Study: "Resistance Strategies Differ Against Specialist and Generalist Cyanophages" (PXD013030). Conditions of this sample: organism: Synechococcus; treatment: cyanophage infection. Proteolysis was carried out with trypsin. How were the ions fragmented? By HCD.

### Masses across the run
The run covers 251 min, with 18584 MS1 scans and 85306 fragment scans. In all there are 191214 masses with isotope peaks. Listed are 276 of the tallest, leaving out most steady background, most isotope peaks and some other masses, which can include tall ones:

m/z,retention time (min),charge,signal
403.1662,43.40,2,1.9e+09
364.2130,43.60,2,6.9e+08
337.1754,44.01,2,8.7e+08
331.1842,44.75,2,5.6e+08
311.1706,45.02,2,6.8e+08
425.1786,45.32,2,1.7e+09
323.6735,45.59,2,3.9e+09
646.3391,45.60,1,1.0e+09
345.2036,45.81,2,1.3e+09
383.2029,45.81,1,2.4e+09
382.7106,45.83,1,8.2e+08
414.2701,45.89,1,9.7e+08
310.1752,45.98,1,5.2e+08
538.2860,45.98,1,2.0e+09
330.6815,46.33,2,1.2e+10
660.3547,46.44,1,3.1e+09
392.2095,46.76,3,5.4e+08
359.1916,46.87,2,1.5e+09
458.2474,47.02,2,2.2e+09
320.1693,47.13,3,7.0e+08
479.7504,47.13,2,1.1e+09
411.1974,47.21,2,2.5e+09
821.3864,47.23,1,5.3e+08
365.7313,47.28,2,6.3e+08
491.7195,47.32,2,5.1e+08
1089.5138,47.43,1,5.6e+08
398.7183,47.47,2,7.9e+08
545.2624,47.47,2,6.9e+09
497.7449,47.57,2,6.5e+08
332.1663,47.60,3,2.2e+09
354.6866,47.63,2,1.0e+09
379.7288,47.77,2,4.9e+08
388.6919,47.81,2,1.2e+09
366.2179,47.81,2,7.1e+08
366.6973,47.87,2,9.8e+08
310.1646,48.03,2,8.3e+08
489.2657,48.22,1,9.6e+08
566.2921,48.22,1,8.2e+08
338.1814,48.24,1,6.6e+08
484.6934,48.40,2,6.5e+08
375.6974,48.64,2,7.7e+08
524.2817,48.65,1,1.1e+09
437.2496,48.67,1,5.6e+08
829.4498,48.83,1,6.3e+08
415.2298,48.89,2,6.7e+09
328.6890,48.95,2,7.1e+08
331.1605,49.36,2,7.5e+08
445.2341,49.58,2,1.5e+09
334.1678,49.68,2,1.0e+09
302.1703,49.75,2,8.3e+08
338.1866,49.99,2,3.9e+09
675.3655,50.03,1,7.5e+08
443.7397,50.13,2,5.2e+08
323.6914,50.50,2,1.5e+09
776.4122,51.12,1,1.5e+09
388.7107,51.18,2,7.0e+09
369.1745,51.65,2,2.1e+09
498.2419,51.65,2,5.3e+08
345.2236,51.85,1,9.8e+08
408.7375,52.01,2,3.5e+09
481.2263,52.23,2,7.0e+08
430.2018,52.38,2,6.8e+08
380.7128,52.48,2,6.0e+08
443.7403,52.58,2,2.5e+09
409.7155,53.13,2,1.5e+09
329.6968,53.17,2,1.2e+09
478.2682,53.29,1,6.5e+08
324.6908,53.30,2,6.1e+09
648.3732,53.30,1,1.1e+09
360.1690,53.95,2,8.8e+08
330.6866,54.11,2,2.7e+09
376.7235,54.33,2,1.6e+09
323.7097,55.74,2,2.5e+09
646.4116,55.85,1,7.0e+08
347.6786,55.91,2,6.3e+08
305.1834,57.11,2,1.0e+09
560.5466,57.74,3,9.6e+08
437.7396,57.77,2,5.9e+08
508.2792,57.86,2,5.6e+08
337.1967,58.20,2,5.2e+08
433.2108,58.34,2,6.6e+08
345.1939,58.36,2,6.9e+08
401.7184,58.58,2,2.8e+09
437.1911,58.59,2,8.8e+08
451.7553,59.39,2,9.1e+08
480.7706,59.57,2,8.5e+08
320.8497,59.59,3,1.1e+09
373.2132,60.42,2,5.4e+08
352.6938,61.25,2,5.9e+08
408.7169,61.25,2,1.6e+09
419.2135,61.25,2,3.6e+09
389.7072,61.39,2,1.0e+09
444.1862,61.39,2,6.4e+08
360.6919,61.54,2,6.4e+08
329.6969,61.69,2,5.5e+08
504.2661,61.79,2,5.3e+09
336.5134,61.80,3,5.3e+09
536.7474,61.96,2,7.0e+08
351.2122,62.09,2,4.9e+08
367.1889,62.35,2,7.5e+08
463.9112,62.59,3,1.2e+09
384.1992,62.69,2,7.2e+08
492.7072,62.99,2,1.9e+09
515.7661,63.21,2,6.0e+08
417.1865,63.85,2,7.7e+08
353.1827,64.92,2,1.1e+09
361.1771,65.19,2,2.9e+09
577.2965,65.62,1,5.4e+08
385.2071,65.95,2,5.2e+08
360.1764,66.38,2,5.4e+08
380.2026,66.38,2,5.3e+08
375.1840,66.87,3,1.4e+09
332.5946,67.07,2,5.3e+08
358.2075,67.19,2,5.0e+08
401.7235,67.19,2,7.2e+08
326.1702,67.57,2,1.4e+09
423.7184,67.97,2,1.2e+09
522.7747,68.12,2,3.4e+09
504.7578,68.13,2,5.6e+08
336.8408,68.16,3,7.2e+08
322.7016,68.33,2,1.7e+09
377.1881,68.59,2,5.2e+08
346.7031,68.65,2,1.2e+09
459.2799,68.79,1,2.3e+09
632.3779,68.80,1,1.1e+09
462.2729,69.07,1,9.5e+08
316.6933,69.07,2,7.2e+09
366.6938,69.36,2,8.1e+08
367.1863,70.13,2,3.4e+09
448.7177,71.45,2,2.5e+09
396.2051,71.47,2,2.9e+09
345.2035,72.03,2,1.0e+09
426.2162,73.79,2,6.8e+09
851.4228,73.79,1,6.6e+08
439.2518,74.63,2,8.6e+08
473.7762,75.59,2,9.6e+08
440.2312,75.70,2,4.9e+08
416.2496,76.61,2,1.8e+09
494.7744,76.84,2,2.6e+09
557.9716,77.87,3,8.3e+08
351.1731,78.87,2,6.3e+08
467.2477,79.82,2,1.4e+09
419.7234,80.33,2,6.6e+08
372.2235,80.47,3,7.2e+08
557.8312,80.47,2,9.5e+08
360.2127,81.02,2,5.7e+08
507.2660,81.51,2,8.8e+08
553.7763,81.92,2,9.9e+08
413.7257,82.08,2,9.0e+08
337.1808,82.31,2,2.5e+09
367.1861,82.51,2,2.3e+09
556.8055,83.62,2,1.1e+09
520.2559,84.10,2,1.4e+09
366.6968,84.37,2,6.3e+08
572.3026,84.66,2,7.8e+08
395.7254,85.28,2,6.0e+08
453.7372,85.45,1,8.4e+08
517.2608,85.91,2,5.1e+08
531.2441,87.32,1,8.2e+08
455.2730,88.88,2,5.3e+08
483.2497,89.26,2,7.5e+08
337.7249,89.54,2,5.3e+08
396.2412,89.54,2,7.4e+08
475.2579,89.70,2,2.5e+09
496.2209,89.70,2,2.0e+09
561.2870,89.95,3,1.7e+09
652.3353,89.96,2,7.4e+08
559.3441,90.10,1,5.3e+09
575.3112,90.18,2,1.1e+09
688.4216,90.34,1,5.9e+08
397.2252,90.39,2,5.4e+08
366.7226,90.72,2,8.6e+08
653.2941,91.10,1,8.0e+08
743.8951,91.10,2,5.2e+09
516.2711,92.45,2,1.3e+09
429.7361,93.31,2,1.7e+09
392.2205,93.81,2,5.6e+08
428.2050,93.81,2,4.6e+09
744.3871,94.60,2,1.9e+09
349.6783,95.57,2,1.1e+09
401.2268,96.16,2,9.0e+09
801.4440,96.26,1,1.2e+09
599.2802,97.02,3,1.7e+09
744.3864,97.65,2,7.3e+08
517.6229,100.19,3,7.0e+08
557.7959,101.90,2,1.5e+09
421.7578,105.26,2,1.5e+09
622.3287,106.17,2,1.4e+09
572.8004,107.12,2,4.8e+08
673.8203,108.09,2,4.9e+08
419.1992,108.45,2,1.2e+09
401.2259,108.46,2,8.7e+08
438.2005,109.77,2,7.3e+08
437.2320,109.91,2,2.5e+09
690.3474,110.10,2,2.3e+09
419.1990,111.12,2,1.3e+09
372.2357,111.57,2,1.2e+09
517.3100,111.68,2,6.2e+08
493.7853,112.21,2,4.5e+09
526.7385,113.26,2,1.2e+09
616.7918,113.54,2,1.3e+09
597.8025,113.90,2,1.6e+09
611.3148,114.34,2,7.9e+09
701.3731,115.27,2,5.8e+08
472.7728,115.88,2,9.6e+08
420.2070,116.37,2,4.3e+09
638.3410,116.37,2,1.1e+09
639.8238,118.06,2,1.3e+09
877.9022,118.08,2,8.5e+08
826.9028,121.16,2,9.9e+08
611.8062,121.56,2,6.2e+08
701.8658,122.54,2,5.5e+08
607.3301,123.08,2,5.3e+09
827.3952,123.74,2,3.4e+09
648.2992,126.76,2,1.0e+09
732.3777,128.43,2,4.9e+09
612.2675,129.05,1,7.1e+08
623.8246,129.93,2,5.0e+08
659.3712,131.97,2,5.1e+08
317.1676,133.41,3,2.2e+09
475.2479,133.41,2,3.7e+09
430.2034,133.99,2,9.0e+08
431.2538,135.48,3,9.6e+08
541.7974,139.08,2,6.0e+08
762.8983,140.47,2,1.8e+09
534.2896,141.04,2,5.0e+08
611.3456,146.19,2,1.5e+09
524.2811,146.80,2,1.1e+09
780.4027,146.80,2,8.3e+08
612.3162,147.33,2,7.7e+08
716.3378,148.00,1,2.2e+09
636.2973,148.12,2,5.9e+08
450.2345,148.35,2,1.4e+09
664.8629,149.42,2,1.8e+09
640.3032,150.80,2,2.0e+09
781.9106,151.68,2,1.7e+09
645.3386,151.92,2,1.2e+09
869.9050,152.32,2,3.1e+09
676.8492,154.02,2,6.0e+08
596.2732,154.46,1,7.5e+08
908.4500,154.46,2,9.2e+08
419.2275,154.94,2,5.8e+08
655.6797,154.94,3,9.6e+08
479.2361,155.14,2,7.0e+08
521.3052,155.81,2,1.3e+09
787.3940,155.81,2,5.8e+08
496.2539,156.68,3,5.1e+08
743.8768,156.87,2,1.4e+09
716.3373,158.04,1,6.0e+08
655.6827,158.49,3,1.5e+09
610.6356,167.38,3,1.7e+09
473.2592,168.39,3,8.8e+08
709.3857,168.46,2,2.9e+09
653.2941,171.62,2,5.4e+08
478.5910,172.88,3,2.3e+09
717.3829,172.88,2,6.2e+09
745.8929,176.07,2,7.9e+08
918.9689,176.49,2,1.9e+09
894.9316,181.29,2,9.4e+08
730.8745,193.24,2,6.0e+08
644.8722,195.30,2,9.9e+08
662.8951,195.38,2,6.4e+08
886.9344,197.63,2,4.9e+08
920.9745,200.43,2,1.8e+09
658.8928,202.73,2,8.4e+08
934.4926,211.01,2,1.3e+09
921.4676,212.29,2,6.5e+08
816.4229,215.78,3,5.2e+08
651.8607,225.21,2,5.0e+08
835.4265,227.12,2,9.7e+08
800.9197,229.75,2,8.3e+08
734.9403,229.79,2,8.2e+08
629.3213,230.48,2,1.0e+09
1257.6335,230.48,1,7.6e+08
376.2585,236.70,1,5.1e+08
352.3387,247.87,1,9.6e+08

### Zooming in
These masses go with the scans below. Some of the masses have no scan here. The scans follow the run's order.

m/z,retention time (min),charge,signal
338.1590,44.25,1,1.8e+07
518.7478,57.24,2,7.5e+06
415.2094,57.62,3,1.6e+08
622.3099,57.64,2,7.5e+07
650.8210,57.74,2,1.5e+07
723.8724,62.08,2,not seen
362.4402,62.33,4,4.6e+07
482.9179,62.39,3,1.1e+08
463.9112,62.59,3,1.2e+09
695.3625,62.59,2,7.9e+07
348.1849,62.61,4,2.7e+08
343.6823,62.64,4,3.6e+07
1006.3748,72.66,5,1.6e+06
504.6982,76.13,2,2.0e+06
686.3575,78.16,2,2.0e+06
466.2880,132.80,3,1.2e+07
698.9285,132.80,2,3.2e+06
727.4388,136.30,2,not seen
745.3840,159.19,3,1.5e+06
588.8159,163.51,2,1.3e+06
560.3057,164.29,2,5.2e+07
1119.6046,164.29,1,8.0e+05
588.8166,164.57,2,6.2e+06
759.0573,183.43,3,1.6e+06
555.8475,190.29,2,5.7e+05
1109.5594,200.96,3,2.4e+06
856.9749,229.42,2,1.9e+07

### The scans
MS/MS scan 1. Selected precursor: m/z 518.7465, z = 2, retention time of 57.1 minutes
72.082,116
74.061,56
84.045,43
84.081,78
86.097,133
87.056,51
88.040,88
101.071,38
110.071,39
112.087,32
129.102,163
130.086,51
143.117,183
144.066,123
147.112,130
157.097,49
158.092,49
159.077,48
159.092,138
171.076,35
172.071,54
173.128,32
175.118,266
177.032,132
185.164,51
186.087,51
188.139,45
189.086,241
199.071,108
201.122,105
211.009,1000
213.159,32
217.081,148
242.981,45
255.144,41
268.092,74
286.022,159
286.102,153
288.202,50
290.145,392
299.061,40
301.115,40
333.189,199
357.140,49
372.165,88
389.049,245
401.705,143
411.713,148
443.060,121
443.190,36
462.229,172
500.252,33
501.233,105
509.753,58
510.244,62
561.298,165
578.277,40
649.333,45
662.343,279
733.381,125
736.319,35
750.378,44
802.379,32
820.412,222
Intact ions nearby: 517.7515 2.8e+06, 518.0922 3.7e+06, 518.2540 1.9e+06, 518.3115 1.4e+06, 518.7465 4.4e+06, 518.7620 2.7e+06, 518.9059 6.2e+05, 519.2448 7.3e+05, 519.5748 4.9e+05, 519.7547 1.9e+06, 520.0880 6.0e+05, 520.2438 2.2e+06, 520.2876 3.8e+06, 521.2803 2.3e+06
Plausible peptides:
* DTSATVEASR, high, 99%
Assigned peaks: 662.343: y6+, 175.118: y1+, 189.086: a2+, 820.412: y8+, 333.189: y3+, 462.229: y4+, 561.298: y5+, 286.102: b3-H2O+, 217.081: b2+, 401.705: y8-H2O++, 733.381: y7+, 72.082: imm V, 199.071: b2-H2O+, 88.040: a1+, 74.061: imm T, 158.092: y1-NH3+, 357.140: b4-H2O+, 84.045: imm E-H2O, 112.087: imm R-NH3

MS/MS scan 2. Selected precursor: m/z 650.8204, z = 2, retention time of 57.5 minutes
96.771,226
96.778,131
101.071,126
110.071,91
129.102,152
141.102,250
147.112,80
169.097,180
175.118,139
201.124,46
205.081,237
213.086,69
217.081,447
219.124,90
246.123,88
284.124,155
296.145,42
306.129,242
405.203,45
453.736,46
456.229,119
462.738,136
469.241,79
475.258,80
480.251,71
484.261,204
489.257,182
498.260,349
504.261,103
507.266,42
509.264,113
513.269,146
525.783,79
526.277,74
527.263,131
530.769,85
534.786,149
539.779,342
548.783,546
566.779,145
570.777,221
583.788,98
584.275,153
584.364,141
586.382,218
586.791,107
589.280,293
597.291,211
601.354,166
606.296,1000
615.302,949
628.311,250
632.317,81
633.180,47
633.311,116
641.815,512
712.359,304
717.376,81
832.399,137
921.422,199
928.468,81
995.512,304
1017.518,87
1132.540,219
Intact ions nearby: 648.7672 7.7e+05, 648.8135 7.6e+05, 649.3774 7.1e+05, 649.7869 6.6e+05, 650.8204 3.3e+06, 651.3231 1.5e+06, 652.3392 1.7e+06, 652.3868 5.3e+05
Plausible peptides:
* APDK[+57.0215]DKPSVTDA, medium, 75%
Assigned peaks: 606.296: b11++, 615.302: y11++, 548.783: b10++, 641.815: parent-H2O++, 217.081: int. TD, 498.260: b9++, 539.779: b10-H2O++, 712.359: b6+, 995.512: b9+, 589.280: y6+, 141.102: a2+, 306.129: y3+, 205.081: y2+, 1132.540: y10+, 597.291: b11-H2O++, 489.257: b9-H2O++, 169.097: b2+, 284.124: b3+, 566.779: y10++, 832.399: y8+, 509.264: y9++, 1017.518: y9+, 717.376: y7+, 469.241: b4+, 213.086: int. PD, 201.124: int. VT

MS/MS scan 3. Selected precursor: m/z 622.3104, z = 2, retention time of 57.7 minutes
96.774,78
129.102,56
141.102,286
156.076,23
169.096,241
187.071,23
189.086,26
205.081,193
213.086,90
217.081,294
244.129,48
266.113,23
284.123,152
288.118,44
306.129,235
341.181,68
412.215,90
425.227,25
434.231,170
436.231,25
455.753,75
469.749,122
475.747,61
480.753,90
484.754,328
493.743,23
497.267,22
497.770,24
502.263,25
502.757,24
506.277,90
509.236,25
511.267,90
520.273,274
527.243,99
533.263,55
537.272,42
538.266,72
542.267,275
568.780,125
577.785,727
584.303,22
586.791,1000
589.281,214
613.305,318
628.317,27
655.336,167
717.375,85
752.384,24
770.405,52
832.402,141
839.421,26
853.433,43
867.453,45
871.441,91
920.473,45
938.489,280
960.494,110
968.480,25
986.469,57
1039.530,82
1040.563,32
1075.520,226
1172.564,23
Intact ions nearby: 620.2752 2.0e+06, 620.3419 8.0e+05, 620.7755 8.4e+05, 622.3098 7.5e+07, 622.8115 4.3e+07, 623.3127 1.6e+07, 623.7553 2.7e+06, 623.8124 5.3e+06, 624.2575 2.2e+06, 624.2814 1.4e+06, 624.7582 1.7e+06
Plausible peptides:
* APDKDKPSVTDA, high, 99%
Assigned peaks: 586.791: y11++, 577.785: b11++, 613.305: parent-H2O++, 217.081: int. TD, 141.102: a2+, 938.489: b9+, 520.273: b10++, 169.096: b2+, 306.129: y3+, 1075.520: y10+, 589.281: y6+, 205.081: y2+, 655.336: b6+, 284.123: b3+, 832.402: y8+, 568.780: b11-H2O++, 469.749: b9++, 960.494: y9+, 527.243: b5+, 480.753: y9++, 511.267: b10-H2O++, 213.086: int. PD, 412.215: b4+, 717.375: y7+, 1039.530: b10+, 538.266: y10++, 341.181: int. PDK, 244.129: int. DK, 920.473: b9-H2O+, 288.118: y3-H2O+, 189.086: int. TD-CO, 839.421: b8+, 509.236: b5-H2O+, 752.384: b7+, 266.113: b3-H2O+, 1172.564: y11+, 187.071: y2-H2O+, 584.303: int. PDKDK

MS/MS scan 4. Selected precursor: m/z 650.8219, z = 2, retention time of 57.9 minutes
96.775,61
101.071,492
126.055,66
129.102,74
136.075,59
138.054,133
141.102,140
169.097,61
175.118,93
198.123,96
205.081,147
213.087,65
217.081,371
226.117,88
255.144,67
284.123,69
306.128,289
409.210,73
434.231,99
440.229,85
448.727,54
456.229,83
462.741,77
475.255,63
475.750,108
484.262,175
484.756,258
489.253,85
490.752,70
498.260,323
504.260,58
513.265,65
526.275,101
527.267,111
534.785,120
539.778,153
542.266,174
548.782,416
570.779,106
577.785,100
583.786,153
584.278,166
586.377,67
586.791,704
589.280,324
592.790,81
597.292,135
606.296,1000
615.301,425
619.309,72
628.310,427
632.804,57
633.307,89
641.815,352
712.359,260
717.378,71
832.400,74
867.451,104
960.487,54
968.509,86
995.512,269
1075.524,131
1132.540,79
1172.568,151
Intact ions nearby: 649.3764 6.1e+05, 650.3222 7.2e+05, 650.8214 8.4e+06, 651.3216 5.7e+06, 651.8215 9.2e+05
Plausible peptides:
* [+57.0215]-APDKDKPSVTDA, low, 50%
* APDK[+57.0215]DKPSVTDA, very low, 25%
Localization is not certain.
Assigned peaks (first sequence): 606.296: b11++, 586.791: y11++, 101.071: a1+, 548.782: b10++, 217.081: int. TD, 641.815: parent-H2O++, 589.280: y6+, 498.260: b9++, 306.128: y3+, 995.512: b9+, 712.359: b6+, 539.778: b10-H2O++, 1172.568: y11+, 205.081: y2+, 597.292: b11-H2O++, 1075.524: y10+, 577.785: y11-H2O++, 198.123: a2+, 226.117: b2+, 489.253: b9-H2O++, 832.400: y8+, 717.378: y7+, 213.087: int. PD, 448.727: b8++, 960.487: y9+

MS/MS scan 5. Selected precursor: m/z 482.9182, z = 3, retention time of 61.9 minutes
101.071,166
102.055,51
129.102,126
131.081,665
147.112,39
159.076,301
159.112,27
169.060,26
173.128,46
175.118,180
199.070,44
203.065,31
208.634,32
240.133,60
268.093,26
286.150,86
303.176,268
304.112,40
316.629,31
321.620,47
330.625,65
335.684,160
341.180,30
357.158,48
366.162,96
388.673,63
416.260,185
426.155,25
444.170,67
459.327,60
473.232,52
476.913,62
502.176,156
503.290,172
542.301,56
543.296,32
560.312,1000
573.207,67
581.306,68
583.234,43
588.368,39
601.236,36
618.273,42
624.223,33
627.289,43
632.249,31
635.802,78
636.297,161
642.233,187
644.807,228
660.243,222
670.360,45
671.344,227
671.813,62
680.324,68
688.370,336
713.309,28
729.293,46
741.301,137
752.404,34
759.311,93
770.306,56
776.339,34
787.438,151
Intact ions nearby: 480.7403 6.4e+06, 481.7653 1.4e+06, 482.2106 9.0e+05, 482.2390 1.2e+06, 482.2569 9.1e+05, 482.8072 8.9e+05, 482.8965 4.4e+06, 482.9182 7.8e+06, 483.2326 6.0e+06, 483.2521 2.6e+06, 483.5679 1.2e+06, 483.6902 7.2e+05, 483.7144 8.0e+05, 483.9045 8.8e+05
Plausible peptides: unidentified

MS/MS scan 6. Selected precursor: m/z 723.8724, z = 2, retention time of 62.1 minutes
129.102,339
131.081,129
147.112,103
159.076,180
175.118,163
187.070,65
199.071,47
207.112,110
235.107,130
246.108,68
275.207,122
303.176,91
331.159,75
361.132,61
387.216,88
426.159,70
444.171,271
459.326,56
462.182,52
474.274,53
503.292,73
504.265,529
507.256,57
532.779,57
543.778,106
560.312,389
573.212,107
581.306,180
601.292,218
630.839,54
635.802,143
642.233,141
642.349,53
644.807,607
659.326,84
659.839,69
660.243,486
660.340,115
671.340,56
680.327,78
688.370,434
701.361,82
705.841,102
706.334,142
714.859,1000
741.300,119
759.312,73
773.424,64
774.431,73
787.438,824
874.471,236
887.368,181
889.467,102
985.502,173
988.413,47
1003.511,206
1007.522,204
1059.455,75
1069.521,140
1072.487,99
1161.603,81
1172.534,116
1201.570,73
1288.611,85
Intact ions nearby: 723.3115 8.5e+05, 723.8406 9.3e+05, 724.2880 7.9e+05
Plausible peptides:
* EGVSK[+57.0215]DDAEALKK, medium, 70%
Assigned peaks: 129.102: y1-H2O+, 159.076: a2+, 581.306: y10++, 275.207: y2+, 1172.534: b11+, 147.112: y1+, 1161.603: y10+, 1059.455: b10+, 774.431: y7+, 187.070: b2+, 459.326: y4+, 630.839: y11++, 988.413: b9+

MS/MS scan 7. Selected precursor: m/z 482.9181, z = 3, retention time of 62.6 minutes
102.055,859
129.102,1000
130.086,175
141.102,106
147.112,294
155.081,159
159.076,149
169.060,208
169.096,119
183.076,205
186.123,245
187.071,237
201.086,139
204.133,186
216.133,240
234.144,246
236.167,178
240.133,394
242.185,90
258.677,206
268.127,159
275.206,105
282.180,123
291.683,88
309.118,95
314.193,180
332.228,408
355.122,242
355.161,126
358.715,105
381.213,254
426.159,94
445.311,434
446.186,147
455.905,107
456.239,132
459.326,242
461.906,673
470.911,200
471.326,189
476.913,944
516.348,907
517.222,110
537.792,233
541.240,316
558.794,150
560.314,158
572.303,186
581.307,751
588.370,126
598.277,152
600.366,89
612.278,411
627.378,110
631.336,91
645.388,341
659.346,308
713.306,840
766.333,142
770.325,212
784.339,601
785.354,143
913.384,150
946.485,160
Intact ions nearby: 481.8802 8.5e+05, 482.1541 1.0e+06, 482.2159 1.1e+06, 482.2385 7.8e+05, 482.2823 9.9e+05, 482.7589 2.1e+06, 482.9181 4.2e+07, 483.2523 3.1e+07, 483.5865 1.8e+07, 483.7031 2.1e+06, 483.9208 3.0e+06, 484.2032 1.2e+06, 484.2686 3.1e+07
Plausible peptides:
* EGVSKDDAEALK[+57.0215]K, medium, 75%
Assigned peaks: 129.102: y1-H2O+, 476.913: parent-H2O+++, 516.348: y4+, 102.055: a1+, 713.306: b7-H2O+, 581.307: y10++, 784.339: b8-H2O+, 445.311: y3+, 332.228: y2+, 645.388: y5+, 659.346: y12++, 147.112: y1+, 216.133: int. SK, 187.071: b2+, 537.792: y9++, 169.060: b2-H2O+, 258.677: y4++, 183.076: int. AE-H2O, 572.303: y10-H2O++, 314.193: y5-H2O++, 130.086: y1-NH3+, 946.485: y8+, 268.127: b3-H2O+, 598.277: b6-H2O+, 913.384: b9-H2O+, 159.076: a2+, 446.186: int. SKDD, 201.086: int. AE, 355.161: b4-H2O+, 627.378: y5-H2O+, 358.715: y6++

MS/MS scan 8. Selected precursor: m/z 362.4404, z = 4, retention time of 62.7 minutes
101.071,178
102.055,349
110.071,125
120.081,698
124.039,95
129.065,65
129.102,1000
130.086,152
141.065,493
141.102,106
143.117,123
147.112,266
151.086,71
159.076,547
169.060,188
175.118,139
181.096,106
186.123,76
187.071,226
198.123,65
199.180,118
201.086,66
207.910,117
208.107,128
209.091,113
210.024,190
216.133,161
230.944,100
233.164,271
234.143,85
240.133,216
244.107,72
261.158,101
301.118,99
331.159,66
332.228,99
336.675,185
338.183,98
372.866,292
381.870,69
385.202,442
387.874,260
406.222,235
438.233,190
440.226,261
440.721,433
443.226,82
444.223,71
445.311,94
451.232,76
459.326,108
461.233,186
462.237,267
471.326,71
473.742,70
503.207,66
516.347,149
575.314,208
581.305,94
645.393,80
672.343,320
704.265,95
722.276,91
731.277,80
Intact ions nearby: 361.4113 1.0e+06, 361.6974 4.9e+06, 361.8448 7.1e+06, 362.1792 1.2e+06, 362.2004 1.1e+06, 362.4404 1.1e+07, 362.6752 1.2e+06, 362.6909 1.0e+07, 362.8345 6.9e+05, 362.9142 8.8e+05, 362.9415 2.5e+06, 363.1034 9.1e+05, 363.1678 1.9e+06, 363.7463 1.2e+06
Plausible peptides:
* EGVSKDDAEALK[+57.0215]K, medium, 75%
Assigned peaks: 129.102: y1-H2O+, 159.076: a2+, 102.055: a1+, 147.112: y1+, 387.874: y10+++, 187.071: b2+, 169.060: b2-H2O+, 130.086: y1-NH3+, 516.347: y4+, 332.228: y2+, 445.311: y3+, 581.305: y10++, 645.393: y5+, 473.742: y8++, 331.159: int. SKD

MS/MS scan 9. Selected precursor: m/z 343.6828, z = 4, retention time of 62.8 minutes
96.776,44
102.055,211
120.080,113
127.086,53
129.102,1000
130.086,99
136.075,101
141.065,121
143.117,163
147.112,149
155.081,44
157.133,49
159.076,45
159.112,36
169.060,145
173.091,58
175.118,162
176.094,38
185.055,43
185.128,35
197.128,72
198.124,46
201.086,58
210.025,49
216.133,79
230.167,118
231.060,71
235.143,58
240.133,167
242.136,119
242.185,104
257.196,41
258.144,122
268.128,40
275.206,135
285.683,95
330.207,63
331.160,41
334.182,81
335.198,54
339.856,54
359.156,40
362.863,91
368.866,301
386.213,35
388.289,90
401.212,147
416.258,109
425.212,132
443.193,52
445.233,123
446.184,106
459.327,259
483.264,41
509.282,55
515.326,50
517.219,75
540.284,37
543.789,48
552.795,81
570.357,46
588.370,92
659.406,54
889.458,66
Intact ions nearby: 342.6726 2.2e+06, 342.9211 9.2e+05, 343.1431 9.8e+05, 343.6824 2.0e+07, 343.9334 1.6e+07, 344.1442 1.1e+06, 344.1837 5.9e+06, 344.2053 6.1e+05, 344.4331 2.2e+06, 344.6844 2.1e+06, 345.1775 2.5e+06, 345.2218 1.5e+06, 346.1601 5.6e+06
Plausible peptides:
* E[-18.0106]GVSKDDAEALKK, low, 55%
* EGVS[-18.0106]KDDAEALKK, very low, 30%
Localization is not certain.
Assigned peaks (first sequence): 129.102: y1-H2O+, 368.866: y10+++, 459.327: y4+, 102.055: imm E, 240.133: a3+, 147.112: y1+, 169.060: b2+, 275.206: y2+, 445.233: y8++, 141.065: a2+, 230.167: y4++, 446.184: int. SKDD, 130.086: y1-NH3+, 285.683: y5-H2O++, 588.370: y5+, 388.289: y3+, 552.795: y10++, 889.458: y8+, 330.207: y6++, 509.282: y9++, 339.856: y9+++, 659.406: y6+, 543.789: y10-H2O++, 570.357: y5-H2O+, 257.196: y2-H2O+, 331.160: int. SKD, 359.156: int. KDD, 268.128: b3+

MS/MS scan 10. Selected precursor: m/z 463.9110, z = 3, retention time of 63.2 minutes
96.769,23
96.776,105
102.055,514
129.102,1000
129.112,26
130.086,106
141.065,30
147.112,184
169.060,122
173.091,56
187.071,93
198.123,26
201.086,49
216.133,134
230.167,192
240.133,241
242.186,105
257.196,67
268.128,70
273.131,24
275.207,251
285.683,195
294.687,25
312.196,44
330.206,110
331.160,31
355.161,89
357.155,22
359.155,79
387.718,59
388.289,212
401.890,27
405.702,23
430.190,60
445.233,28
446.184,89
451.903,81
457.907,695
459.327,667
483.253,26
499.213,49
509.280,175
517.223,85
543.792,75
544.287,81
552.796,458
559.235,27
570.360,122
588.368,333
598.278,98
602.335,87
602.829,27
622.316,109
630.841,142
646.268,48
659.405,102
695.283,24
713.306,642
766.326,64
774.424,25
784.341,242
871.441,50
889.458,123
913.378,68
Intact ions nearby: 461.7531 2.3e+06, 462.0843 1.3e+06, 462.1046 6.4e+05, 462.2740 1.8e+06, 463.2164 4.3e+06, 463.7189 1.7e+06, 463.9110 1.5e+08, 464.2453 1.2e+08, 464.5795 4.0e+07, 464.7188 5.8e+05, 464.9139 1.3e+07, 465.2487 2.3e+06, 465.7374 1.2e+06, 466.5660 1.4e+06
Plausible peptides:
* EGVSKDDAEALKK, high, 99%
Assigned peaks: 129.102: y1-H2O+, 457.907: parent-H2O+++, 459.327: y4+, 713.306: b7-H2O+, 102.055: a1+, 552.796: y10++, 588.368: y5+, 275.207: y2+, 784.341: b8-H2O+, 388.289: y3+, 285.683: y5-H2O++, 230.167: y4++, 147.112: y1+, 509.280: y9++, 630.841: y12++, 216.133: int. SK, 889.458: y8+, 169.060: b2-H2O+, 570.360: y5-H2O+, 330.206: y6++, 130.086: y1-NH3+, 242.186: int. LK, 659.405: y6+, 598.278: b6-H2O+, 187.071: b2+, 355.161: b4-H2O+, 446.184: int. SKDD, 602.335: y11++, 544.287: y10-NH3++, 359.155: int. KDD, 543.792: y10-H2O++, 268.128: b3-H2O+, 913.378: b9-H2O+, 257.196: y2-H2O+, 430.190: int. KDDA, 387.718: y7++, 173.091: int. AE-CO, 871.441: y8-H2O+, 201.086: int. AE, 331.160: int. SKD, 445.233: y8++, 401.890: y11+++, 483.253: b5-H2O+, 198.123: int. SK-H2O, 294.687: y5++, 357.155: b7-H2O++

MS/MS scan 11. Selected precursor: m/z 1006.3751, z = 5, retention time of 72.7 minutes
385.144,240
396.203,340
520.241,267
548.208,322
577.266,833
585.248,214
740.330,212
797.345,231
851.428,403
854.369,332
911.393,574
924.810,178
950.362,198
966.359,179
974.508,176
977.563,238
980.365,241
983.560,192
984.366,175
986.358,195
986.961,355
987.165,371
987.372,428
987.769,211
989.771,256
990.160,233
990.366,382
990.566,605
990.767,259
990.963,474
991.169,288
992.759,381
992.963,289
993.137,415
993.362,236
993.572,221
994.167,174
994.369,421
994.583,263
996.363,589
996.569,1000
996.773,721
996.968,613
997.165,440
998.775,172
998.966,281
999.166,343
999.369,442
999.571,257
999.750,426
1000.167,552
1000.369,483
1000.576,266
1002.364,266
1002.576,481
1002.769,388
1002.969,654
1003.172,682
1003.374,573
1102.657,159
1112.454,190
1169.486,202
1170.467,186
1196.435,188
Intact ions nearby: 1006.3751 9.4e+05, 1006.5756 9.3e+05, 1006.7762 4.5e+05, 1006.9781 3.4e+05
Plausible peptides: no confident match

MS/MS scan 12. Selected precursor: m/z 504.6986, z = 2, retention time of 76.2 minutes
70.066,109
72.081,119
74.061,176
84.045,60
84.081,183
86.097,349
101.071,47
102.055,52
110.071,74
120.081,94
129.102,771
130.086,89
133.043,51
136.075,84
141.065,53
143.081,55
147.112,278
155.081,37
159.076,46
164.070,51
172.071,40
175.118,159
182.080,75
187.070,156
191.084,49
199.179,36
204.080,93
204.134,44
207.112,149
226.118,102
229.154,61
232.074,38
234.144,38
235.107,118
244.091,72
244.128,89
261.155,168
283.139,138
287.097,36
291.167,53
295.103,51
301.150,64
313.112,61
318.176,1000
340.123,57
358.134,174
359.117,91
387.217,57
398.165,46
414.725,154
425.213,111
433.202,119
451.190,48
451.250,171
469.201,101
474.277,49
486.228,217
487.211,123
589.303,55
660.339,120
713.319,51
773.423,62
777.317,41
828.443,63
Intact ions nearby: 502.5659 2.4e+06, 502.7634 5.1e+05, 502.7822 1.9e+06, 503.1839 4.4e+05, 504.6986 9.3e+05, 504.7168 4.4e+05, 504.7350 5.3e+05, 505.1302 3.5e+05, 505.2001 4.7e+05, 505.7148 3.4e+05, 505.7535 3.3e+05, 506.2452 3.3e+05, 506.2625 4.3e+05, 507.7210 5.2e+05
Plausible peptides:
* C[+57.0215]AEM[+15.9949]YYR, medium, 80%
Assigned peaks: 175.118: y1+, 204.080: a2+, 136.075: imm Y, 84.045: imm E-H2O, 102.055: imm E, 133.043: a1+, 777.317: y5+, 232.074: b2+

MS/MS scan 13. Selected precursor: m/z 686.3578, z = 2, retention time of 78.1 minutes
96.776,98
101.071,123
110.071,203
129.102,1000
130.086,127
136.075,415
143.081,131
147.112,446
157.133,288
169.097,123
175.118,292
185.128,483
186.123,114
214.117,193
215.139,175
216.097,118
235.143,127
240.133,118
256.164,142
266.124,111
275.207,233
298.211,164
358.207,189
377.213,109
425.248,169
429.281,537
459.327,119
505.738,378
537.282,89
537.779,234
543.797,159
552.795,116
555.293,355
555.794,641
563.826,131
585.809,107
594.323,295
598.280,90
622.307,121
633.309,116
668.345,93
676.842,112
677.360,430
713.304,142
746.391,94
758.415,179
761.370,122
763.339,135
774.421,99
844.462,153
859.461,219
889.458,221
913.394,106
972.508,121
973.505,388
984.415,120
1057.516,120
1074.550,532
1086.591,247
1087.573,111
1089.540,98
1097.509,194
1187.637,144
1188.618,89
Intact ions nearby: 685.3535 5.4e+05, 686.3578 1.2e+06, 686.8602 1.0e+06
Plausible peptides:
* EGVS[-18.0106]KDDAEALKK, low, 45%
* E[-18.0106]GVSKDDAEALKK, low, 40%
Localization is not certain.
Assigned peaks (first sequence): 129.102: y1-H2O+, 147.112: y1+, 677.360: parent-H2O++, 1086.591: y10+, 275.207: y2+, 889.458: y8+, 1097.509: b11+, 543.797: y10++, 713.304: b7+, 130.086: y1-NH3+, 984.415: b10+, 459.327: y4+, 913.394: b9+, 774.421: y7+, 598.280: b6+

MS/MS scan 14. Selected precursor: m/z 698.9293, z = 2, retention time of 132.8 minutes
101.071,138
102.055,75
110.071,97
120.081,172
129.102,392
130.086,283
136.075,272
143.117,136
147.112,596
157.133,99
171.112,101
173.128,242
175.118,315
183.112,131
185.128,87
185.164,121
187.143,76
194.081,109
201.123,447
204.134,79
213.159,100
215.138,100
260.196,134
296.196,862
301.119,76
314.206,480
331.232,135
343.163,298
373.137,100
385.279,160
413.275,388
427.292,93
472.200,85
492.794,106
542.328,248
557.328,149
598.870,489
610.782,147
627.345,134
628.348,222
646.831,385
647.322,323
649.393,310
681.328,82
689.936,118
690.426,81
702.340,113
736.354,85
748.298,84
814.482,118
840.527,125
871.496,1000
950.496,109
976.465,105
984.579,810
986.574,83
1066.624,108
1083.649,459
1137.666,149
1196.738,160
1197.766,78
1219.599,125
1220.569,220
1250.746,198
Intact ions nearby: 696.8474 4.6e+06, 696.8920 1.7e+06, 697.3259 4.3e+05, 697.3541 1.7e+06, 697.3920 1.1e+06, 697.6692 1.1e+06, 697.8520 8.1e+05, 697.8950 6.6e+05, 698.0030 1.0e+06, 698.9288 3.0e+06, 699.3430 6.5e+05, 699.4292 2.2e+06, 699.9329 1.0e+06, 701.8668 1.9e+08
Plausible peptides:
* VTIVLGTRPEAIK, high, 99%
Assigned peaks: 871.496: y8+, 296.196: b3-H2O+, 984.579: y9+, 147.112: y1+, 598.870: y11++, 314.206: b3+, 1083.649: y10+, 201.123: b2+, 129.102: y1-H2O+, 413.275: b4+, 649.393: y12++, 130.086: y1-NH3+, 542.328: y10++, 173.128: a2+, 1250.746: b12+, 385.279: a4+, 1196.738: y11+, 557.328: y5+, 1137.666: b11+, 143.117: int. LG-CO, 331.232: y3+, 260.196: y2+, 183.112: b2-H2O+, 840.527: b8+, 185.164: int. IV-CO, 814.482: y7+, 1066.624: b10+, 492.794: y9++, 171.112: int. LG, 213.159: int. IV, 215.138: int. TI, 157.133: int. AI-CO, 427.292: int. TIVL, 185.128: int. AI, 187.143: int. TI-CO, 102.055: imm E

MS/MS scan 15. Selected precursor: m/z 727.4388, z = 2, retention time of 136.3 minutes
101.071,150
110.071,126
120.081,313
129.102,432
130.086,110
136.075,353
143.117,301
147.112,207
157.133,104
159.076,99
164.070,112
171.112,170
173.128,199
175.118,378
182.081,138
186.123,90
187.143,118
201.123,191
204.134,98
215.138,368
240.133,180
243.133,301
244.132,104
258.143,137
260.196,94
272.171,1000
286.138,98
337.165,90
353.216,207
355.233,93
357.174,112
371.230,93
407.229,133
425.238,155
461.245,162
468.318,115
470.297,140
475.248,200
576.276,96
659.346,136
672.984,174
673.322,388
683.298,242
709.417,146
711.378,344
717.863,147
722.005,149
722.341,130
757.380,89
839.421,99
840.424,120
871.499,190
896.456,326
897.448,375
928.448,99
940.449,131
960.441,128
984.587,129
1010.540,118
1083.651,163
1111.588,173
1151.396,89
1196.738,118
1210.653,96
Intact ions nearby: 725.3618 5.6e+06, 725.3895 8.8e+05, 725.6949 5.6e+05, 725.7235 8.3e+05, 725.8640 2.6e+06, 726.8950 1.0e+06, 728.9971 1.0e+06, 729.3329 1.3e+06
Compared with scan 14, this peptide measures about 57.02 Da heavier. Shared peaks include that scan's y1+, y2+, y8+, y9+, y10+ and y11+. Shifted by that mass: scan 14's b2+ to 258.143, b3+ to 371.230, b4+ to 470.297.
Plausible peptides:
* [+57.0215]-VTIVLGTRPEAIK, medium, 65%
Assigned peaks: 129.102: a1+, 147.112: y1+, 353.216: b3-H2O+, 871.499: y8+, 240.133: b2-H2O+, 1083.651: y10+, 470.297: b4+, 258.143: b2+, 984.587: y9+, 1196.738: y11+, 130.086: y1-NH3+, 260.196: y2+, 371.230: b3+

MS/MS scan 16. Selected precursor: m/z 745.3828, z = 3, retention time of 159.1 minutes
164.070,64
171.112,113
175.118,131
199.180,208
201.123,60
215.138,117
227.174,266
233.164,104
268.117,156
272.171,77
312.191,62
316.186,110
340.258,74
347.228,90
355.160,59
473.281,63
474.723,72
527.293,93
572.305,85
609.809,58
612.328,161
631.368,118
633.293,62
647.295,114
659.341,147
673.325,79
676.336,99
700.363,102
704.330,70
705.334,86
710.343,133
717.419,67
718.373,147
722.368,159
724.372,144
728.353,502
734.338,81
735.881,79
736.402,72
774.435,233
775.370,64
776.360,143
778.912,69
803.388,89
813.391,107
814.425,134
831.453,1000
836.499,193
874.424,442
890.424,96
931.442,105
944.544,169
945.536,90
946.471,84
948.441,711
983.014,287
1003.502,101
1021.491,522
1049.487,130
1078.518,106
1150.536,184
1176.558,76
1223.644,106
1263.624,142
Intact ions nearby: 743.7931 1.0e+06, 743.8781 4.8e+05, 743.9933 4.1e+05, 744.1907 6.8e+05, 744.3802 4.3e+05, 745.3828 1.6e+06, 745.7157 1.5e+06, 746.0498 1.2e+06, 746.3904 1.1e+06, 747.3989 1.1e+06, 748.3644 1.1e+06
Plausible peptides:
* FLM[+15.9949]QAAIGYPLTVHGTGGQTR, fairly high, 90%
Assigned peaks: 1021.491: b20-H2O++, 612.328: y12++, 722.368: y14++, 814.425: y16++, 175.118: y1+, 813.391: y8+, 1223.644: y12+, 233.164: a2+, 676.336: y7+, 778.912: y15++
Looks chimeric with: TPLTEAVAAADSQGR (2+, m/z 743.87): 312.191: b3+, 633.293: y6+, 704.330: y7+, 775.370: y8+

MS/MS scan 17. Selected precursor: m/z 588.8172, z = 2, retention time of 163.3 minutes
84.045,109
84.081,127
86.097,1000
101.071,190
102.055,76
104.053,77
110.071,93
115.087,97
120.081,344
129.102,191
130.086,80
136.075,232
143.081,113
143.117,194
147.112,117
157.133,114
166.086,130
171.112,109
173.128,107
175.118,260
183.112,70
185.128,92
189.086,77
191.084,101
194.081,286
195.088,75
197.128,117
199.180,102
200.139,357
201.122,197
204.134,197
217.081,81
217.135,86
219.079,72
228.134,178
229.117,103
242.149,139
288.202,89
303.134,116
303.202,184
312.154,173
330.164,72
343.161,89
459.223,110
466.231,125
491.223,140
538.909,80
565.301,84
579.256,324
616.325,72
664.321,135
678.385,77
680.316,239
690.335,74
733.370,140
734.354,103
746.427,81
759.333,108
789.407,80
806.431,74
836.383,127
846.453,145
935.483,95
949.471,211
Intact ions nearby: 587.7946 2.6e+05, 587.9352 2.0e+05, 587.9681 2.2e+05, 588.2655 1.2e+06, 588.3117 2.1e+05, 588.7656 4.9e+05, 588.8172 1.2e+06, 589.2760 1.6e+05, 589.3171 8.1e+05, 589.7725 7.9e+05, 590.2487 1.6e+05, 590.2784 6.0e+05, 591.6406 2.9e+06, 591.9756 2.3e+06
Plausible peptides:
* AAVEQLFD[+57.0215]VK, very low, 25%
* AAVEQLFDVK[+57.0215], very low, 10%
Localization is not certain.
Assigned peaks (first sequence): 86.097: imm L/I, 120.081: imm F, 129.102: y1-H2O+, 101.071: imm Q, 242.149: b3+, 84.081: imm K-NH3, 147.112: y1+, 143.081: b2+, 84.045: imm E-H2O, 115.087: a2+, 935.483: y7+, 565.301: y4+, 130.086: y1-NH3+, 789.407: y6-NH3+, 678.385: y5+, 102.055: imm E, 806.431: y6+

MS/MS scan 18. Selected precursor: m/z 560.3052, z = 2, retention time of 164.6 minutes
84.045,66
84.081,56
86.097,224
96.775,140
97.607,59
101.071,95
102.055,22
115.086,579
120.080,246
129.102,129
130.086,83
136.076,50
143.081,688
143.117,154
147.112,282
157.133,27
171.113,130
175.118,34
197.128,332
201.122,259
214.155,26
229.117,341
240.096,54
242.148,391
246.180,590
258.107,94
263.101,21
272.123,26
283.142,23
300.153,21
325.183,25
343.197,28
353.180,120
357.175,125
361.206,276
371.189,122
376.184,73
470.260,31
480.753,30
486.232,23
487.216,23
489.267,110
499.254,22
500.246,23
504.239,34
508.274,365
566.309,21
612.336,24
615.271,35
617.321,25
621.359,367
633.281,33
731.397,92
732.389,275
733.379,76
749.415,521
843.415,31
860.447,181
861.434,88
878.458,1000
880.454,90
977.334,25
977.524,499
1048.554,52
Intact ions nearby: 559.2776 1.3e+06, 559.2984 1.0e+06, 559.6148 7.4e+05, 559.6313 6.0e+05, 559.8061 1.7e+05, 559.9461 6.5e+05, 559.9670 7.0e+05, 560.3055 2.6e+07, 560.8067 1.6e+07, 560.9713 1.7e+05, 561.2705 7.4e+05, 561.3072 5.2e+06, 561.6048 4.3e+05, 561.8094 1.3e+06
Plausible peptides:
* AAVEQLFDVK, high, 99%
Assigned peaks: 878.458: y7+, 143.081: b2+, 246.180: y2+, 115.086: a2+, 749.415: y6+, 977.524: y8+, 242.148: b3+, 621.359: y5+, 508.274: y4+, 229.117: int. VE, 147.112: y1+, 361.206: y3+, 732.389: y6-NH3+, 201.122: int. VE-CO, 120.080: imm F, 86.097: imm L/I, 860.447: y7-H2O+, 143.117: int. AV-CO, 171.113: int. AV, 129.102: y1-H2O+, 357.175: int. VEQ, 371.189: b4+, 353.180: b4-H2O+, 489.267: y8++, 101.071: imm Q, 258.107: int. EQ, 861.434: y7-NH3+, 130.086: y1-NH3+, 376.184: int. LFD, 84.045: imm E-H2O, 84.081: imm K-NH3, 240.096: int. EQ-H2O, 1048.554: y9+, 504.239: int. QLFD, 470.260: int. VEQL, 480.753: y8-NH3++, 343.197: y3-H2O+, 214.155: a3+, 612.336: b6+, 499.254: b5+, 102.055: imm E, 300.153: int. AVE, 263.101: int. FD

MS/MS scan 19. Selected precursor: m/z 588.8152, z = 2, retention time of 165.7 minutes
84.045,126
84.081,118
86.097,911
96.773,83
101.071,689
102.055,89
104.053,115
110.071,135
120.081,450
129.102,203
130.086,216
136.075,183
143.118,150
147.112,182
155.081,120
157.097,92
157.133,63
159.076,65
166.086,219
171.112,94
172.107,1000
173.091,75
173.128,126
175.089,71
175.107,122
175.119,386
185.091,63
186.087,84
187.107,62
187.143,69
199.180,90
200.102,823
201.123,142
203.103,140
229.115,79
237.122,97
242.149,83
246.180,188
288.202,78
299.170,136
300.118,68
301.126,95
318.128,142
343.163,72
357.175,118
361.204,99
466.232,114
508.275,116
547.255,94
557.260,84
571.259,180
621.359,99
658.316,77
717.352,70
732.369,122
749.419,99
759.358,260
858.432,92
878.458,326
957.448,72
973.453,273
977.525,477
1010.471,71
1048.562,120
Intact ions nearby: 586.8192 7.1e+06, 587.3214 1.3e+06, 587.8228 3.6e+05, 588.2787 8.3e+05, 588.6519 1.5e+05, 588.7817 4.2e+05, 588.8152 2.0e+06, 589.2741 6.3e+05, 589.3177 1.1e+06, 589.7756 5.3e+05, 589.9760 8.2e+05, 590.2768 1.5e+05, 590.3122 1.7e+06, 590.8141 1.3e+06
Compared with scan 18, this peptide measures about 57.02 Da heavier. Shared peaks include that scan's y2+, y3+, y4+, y5+, y6+, y7+, y8+ and y9+. Moved by the same mass: that scan's b2+ to 200.102, b3+ to 299.170.
Plausible peptides:
* [+57.0215]-AAVEQLFDVK, medium, 80%
Assigned peaks: 172.107: a2+, 86.097: imm L/I, 200.102: b2+, 101.071: a1+, 977.525: y8+, 120.081: imm F, 878.458: y7+, 130.086: y1-NH3+, 129.102: y1-H2O+, 246.180: y2+, 147.112: y1+, 143.118: int. AV-CO, 201.123: int. VE-CO, 299.170: b3+, 84.045: imm E-H2O, 1048.562: y9+, 357.175: int. VEQ, 84.081: imm K-NH3, 508.275: y4+, 749.419: y6+, 361.204: y3+, 621.359: y5+, 171.112: int. AV, 102.055: imm E, 242.149: int. QL, 229.115: int. VE

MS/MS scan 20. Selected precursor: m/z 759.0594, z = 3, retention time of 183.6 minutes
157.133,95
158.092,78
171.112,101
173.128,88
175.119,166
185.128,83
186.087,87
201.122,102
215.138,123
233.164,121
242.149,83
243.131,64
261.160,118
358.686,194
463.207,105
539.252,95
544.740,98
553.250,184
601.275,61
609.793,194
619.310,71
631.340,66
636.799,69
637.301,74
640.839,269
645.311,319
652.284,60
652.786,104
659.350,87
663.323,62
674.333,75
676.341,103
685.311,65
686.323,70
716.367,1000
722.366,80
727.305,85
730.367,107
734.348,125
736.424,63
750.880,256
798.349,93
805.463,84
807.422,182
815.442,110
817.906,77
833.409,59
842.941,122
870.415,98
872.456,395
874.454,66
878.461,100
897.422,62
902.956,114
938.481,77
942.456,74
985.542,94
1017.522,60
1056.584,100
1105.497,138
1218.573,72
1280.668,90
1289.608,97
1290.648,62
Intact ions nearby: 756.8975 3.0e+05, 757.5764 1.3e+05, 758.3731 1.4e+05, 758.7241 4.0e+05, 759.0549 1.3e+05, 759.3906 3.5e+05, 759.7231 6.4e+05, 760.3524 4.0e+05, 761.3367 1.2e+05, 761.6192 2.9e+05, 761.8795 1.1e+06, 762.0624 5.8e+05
Plausible peptides:
* FLMQAAIGYPLTVH[+57.0215]GTGGQTR, fairly high, 90%
Assigned peaks: 645.311: b6-NH3+, 640.839: y12++, 750.880: y14++, 807.422: y15++, 175.119: y1+, 842.941: y16++, 233.164: a2+, 261.160: b2+, 676.341: y7+, 878.461: y17++, 870.415: y8+, 1280.668: y12+, 242.149: int. AIG, 722.366: y13++, 158.092: y1-NH3+, 619.310: y6+

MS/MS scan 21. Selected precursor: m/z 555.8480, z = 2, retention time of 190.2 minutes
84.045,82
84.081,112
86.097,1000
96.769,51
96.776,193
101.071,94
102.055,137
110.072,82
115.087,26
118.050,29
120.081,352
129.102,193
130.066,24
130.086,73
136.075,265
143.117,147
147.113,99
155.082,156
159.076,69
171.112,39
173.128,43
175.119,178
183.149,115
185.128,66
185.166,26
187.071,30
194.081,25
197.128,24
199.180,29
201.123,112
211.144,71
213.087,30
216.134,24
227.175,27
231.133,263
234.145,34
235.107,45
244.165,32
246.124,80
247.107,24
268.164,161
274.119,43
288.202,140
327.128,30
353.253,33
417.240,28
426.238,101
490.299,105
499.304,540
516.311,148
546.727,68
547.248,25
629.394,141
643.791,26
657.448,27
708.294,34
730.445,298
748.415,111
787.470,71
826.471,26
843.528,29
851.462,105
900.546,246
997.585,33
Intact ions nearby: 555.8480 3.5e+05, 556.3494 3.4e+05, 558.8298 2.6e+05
Plausible peptides:
* LPGLTIVELR, high, 99%
Assigned peaks: 86.097: imm L/I, 499.304: y9++, 730.445: y6+, 900.546: y8+, 175.119: y1+, 268.164: b3+, 155.082: int. PG, 516.311: y4+, 143.117: int. GL-CO, 629.394: y5+, 288.202: y2+, 102.055: imm E, 183.149: a2+, 490.299: y9-H2O++, 84.045: imm E-H2O, 211.144: b2+, 171.112: int. GL, 997.585: y9+, 843.528: y7+, 417.240: y3+

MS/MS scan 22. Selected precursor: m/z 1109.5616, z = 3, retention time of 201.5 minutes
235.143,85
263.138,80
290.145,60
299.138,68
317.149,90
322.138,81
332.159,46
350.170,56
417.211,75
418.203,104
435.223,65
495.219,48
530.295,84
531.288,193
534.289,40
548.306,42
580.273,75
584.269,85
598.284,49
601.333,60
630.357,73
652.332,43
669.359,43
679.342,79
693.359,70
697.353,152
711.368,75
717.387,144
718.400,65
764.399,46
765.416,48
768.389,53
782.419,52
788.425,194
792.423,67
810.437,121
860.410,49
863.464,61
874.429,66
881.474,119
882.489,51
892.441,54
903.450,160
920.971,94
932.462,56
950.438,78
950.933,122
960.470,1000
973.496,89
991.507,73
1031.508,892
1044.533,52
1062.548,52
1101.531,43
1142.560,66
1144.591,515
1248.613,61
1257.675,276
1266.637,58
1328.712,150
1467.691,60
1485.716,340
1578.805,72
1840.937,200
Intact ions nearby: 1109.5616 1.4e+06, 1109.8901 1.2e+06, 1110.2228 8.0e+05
Plausible peptides:
* MAAC[+57.0215]LRDGEIVLRYVSYALLAGDASVLQDR with an M+1 precursor, fairly high, 90%
Assigned peaks: 960.470: y9+, 1031.508: y10+, 1144.591: y11+, 1257.675: y12+, 1840.937: y17+, 788.425: y7+, 531.288: y4+, 903.450: y8+, 1328.712: y13+, 717.387: y6+, 418.203: y3+, 920.971: y17++, 235.143: int. YV-CO, 322.138: int. SYA, 263.138: int. YV, 630.357: y5+, 1578.805: y15+, 435.223: int. SYAL, 290.145: y2+, 350.170: int. YVS, 332.159: int. YVS-H2O

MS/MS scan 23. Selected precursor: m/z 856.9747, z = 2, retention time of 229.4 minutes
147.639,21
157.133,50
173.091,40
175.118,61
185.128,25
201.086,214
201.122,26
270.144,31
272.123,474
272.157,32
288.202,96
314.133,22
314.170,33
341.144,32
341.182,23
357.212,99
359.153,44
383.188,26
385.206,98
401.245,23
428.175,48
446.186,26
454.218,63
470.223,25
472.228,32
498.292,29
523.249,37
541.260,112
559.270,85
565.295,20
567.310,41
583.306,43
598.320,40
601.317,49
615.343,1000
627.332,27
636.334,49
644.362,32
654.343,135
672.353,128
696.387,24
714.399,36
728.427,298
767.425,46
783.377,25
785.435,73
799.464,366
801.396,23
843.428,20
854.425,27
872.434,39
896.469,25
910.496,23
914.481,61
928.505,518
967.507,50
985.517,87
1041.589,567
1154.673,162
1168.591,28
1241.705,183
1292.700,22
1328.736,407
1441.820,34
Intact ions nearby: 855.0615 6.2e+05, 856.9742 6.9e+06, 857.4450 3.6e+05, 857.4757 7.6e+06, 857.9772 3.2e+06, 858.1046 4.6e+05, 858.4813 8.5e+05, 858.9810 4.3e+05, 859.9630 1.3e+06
Plausible peptides:
* AEAISSLLEAIPTELR, high, 99%
Assigned peaks: 615.343: y5+, 1041.589: y9+, 928.505: y8+, 272.123: b3+, 1328.736: y12+, 799.464: y7+, 728.427: y6+, 201.086: b2+, 1241.705: y11+, 1154.673: y10+, 654.343: b7-H2O+, 672.353: b7+, 541.260: b6-H2O+, 357.212: a4+, 385.206: b4+, 288.202: y2+, 985.517: b10+, 559.270: b6+, 785.435: b8+, 914.481: b9+, 175.118: y1+, 157.133: int. AI-CO, 967.507: b10-H2O+, 767.425: b8-H2O+, 598.320: y5-NH3+, 173.091: a2+, 1441.820: y13+, 314.170: int. EAI, 644.362: a7+, 272.157: int. AIS, 201.122: int. IS, 896.469: b9-H2O+, 185.128: int. AI, 910.496: y8-H2O+

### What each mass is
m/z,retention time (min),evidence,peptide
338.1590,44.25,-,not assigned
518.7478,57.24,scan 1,DTSATVEASR
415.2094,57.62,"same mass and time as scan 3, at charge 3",APDKDKPSVTDA
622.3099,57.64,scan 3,APDKDKPSVTDA
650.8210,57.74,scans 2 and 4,APDK[+57.0215]DKPSVTDA (uncertain)
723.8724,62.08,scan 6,EGVSK[+57.0215]DDAEALKK (uncertain)
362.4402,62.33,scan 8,EGVSKDDAEALK[+57.0215]K (uncertain)
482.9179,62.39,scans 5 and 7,EGVSKDDAEALK[+57.0215]K (uncertain)
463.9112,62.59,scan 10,EGVSKDDAEALKK
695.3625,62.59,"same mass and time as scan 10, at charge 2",EGVSKDDAEALKK
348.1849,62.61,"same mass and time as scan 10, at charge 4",EGVSKDDAEALKK
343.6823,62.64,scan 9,E[-18.0106]GVSKDDAEALKK (site uncertain)
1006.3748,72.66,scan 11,not assigned
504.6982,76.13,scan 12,C[+57.0215]AEM[+15.9949]YYR (uncertain)
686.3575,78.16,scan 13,EGVS[-18.0106]KDDAEALKK (site uncertain)
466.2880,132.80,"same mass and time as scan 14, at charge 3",VTIVLGTRPEAIK
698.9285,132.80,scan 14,VTIVLGTRPEAIK
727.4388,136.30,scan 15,[+57.0215]-VTIVLGTRPEAIK (uncertain)
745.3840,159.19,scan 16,FLM[+15.9949]QAAIGYPLTVHGTGGQTR
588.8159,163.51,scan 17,AAVEQLFD[+57.0215]VK (only a guess)
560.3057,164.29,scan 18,AAVEQLFDVK
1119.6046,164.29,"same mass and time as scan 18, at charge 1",AAVEQLFDVK
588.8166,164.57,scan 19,[+57.0215]-AAVEQLFDVK (uncertain)
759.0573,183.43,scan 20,FLMQAAIGYPLTVH[+57.0215]GTGGQTR
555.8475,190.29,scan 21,LPGLTIVELR
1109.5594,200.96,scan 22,MAAC[+57.0215]LRDGEIVLRYVSYALLAGDASVLQDR with an M+1 precursor
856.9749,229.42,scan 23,AEAISSLLEAIPTELR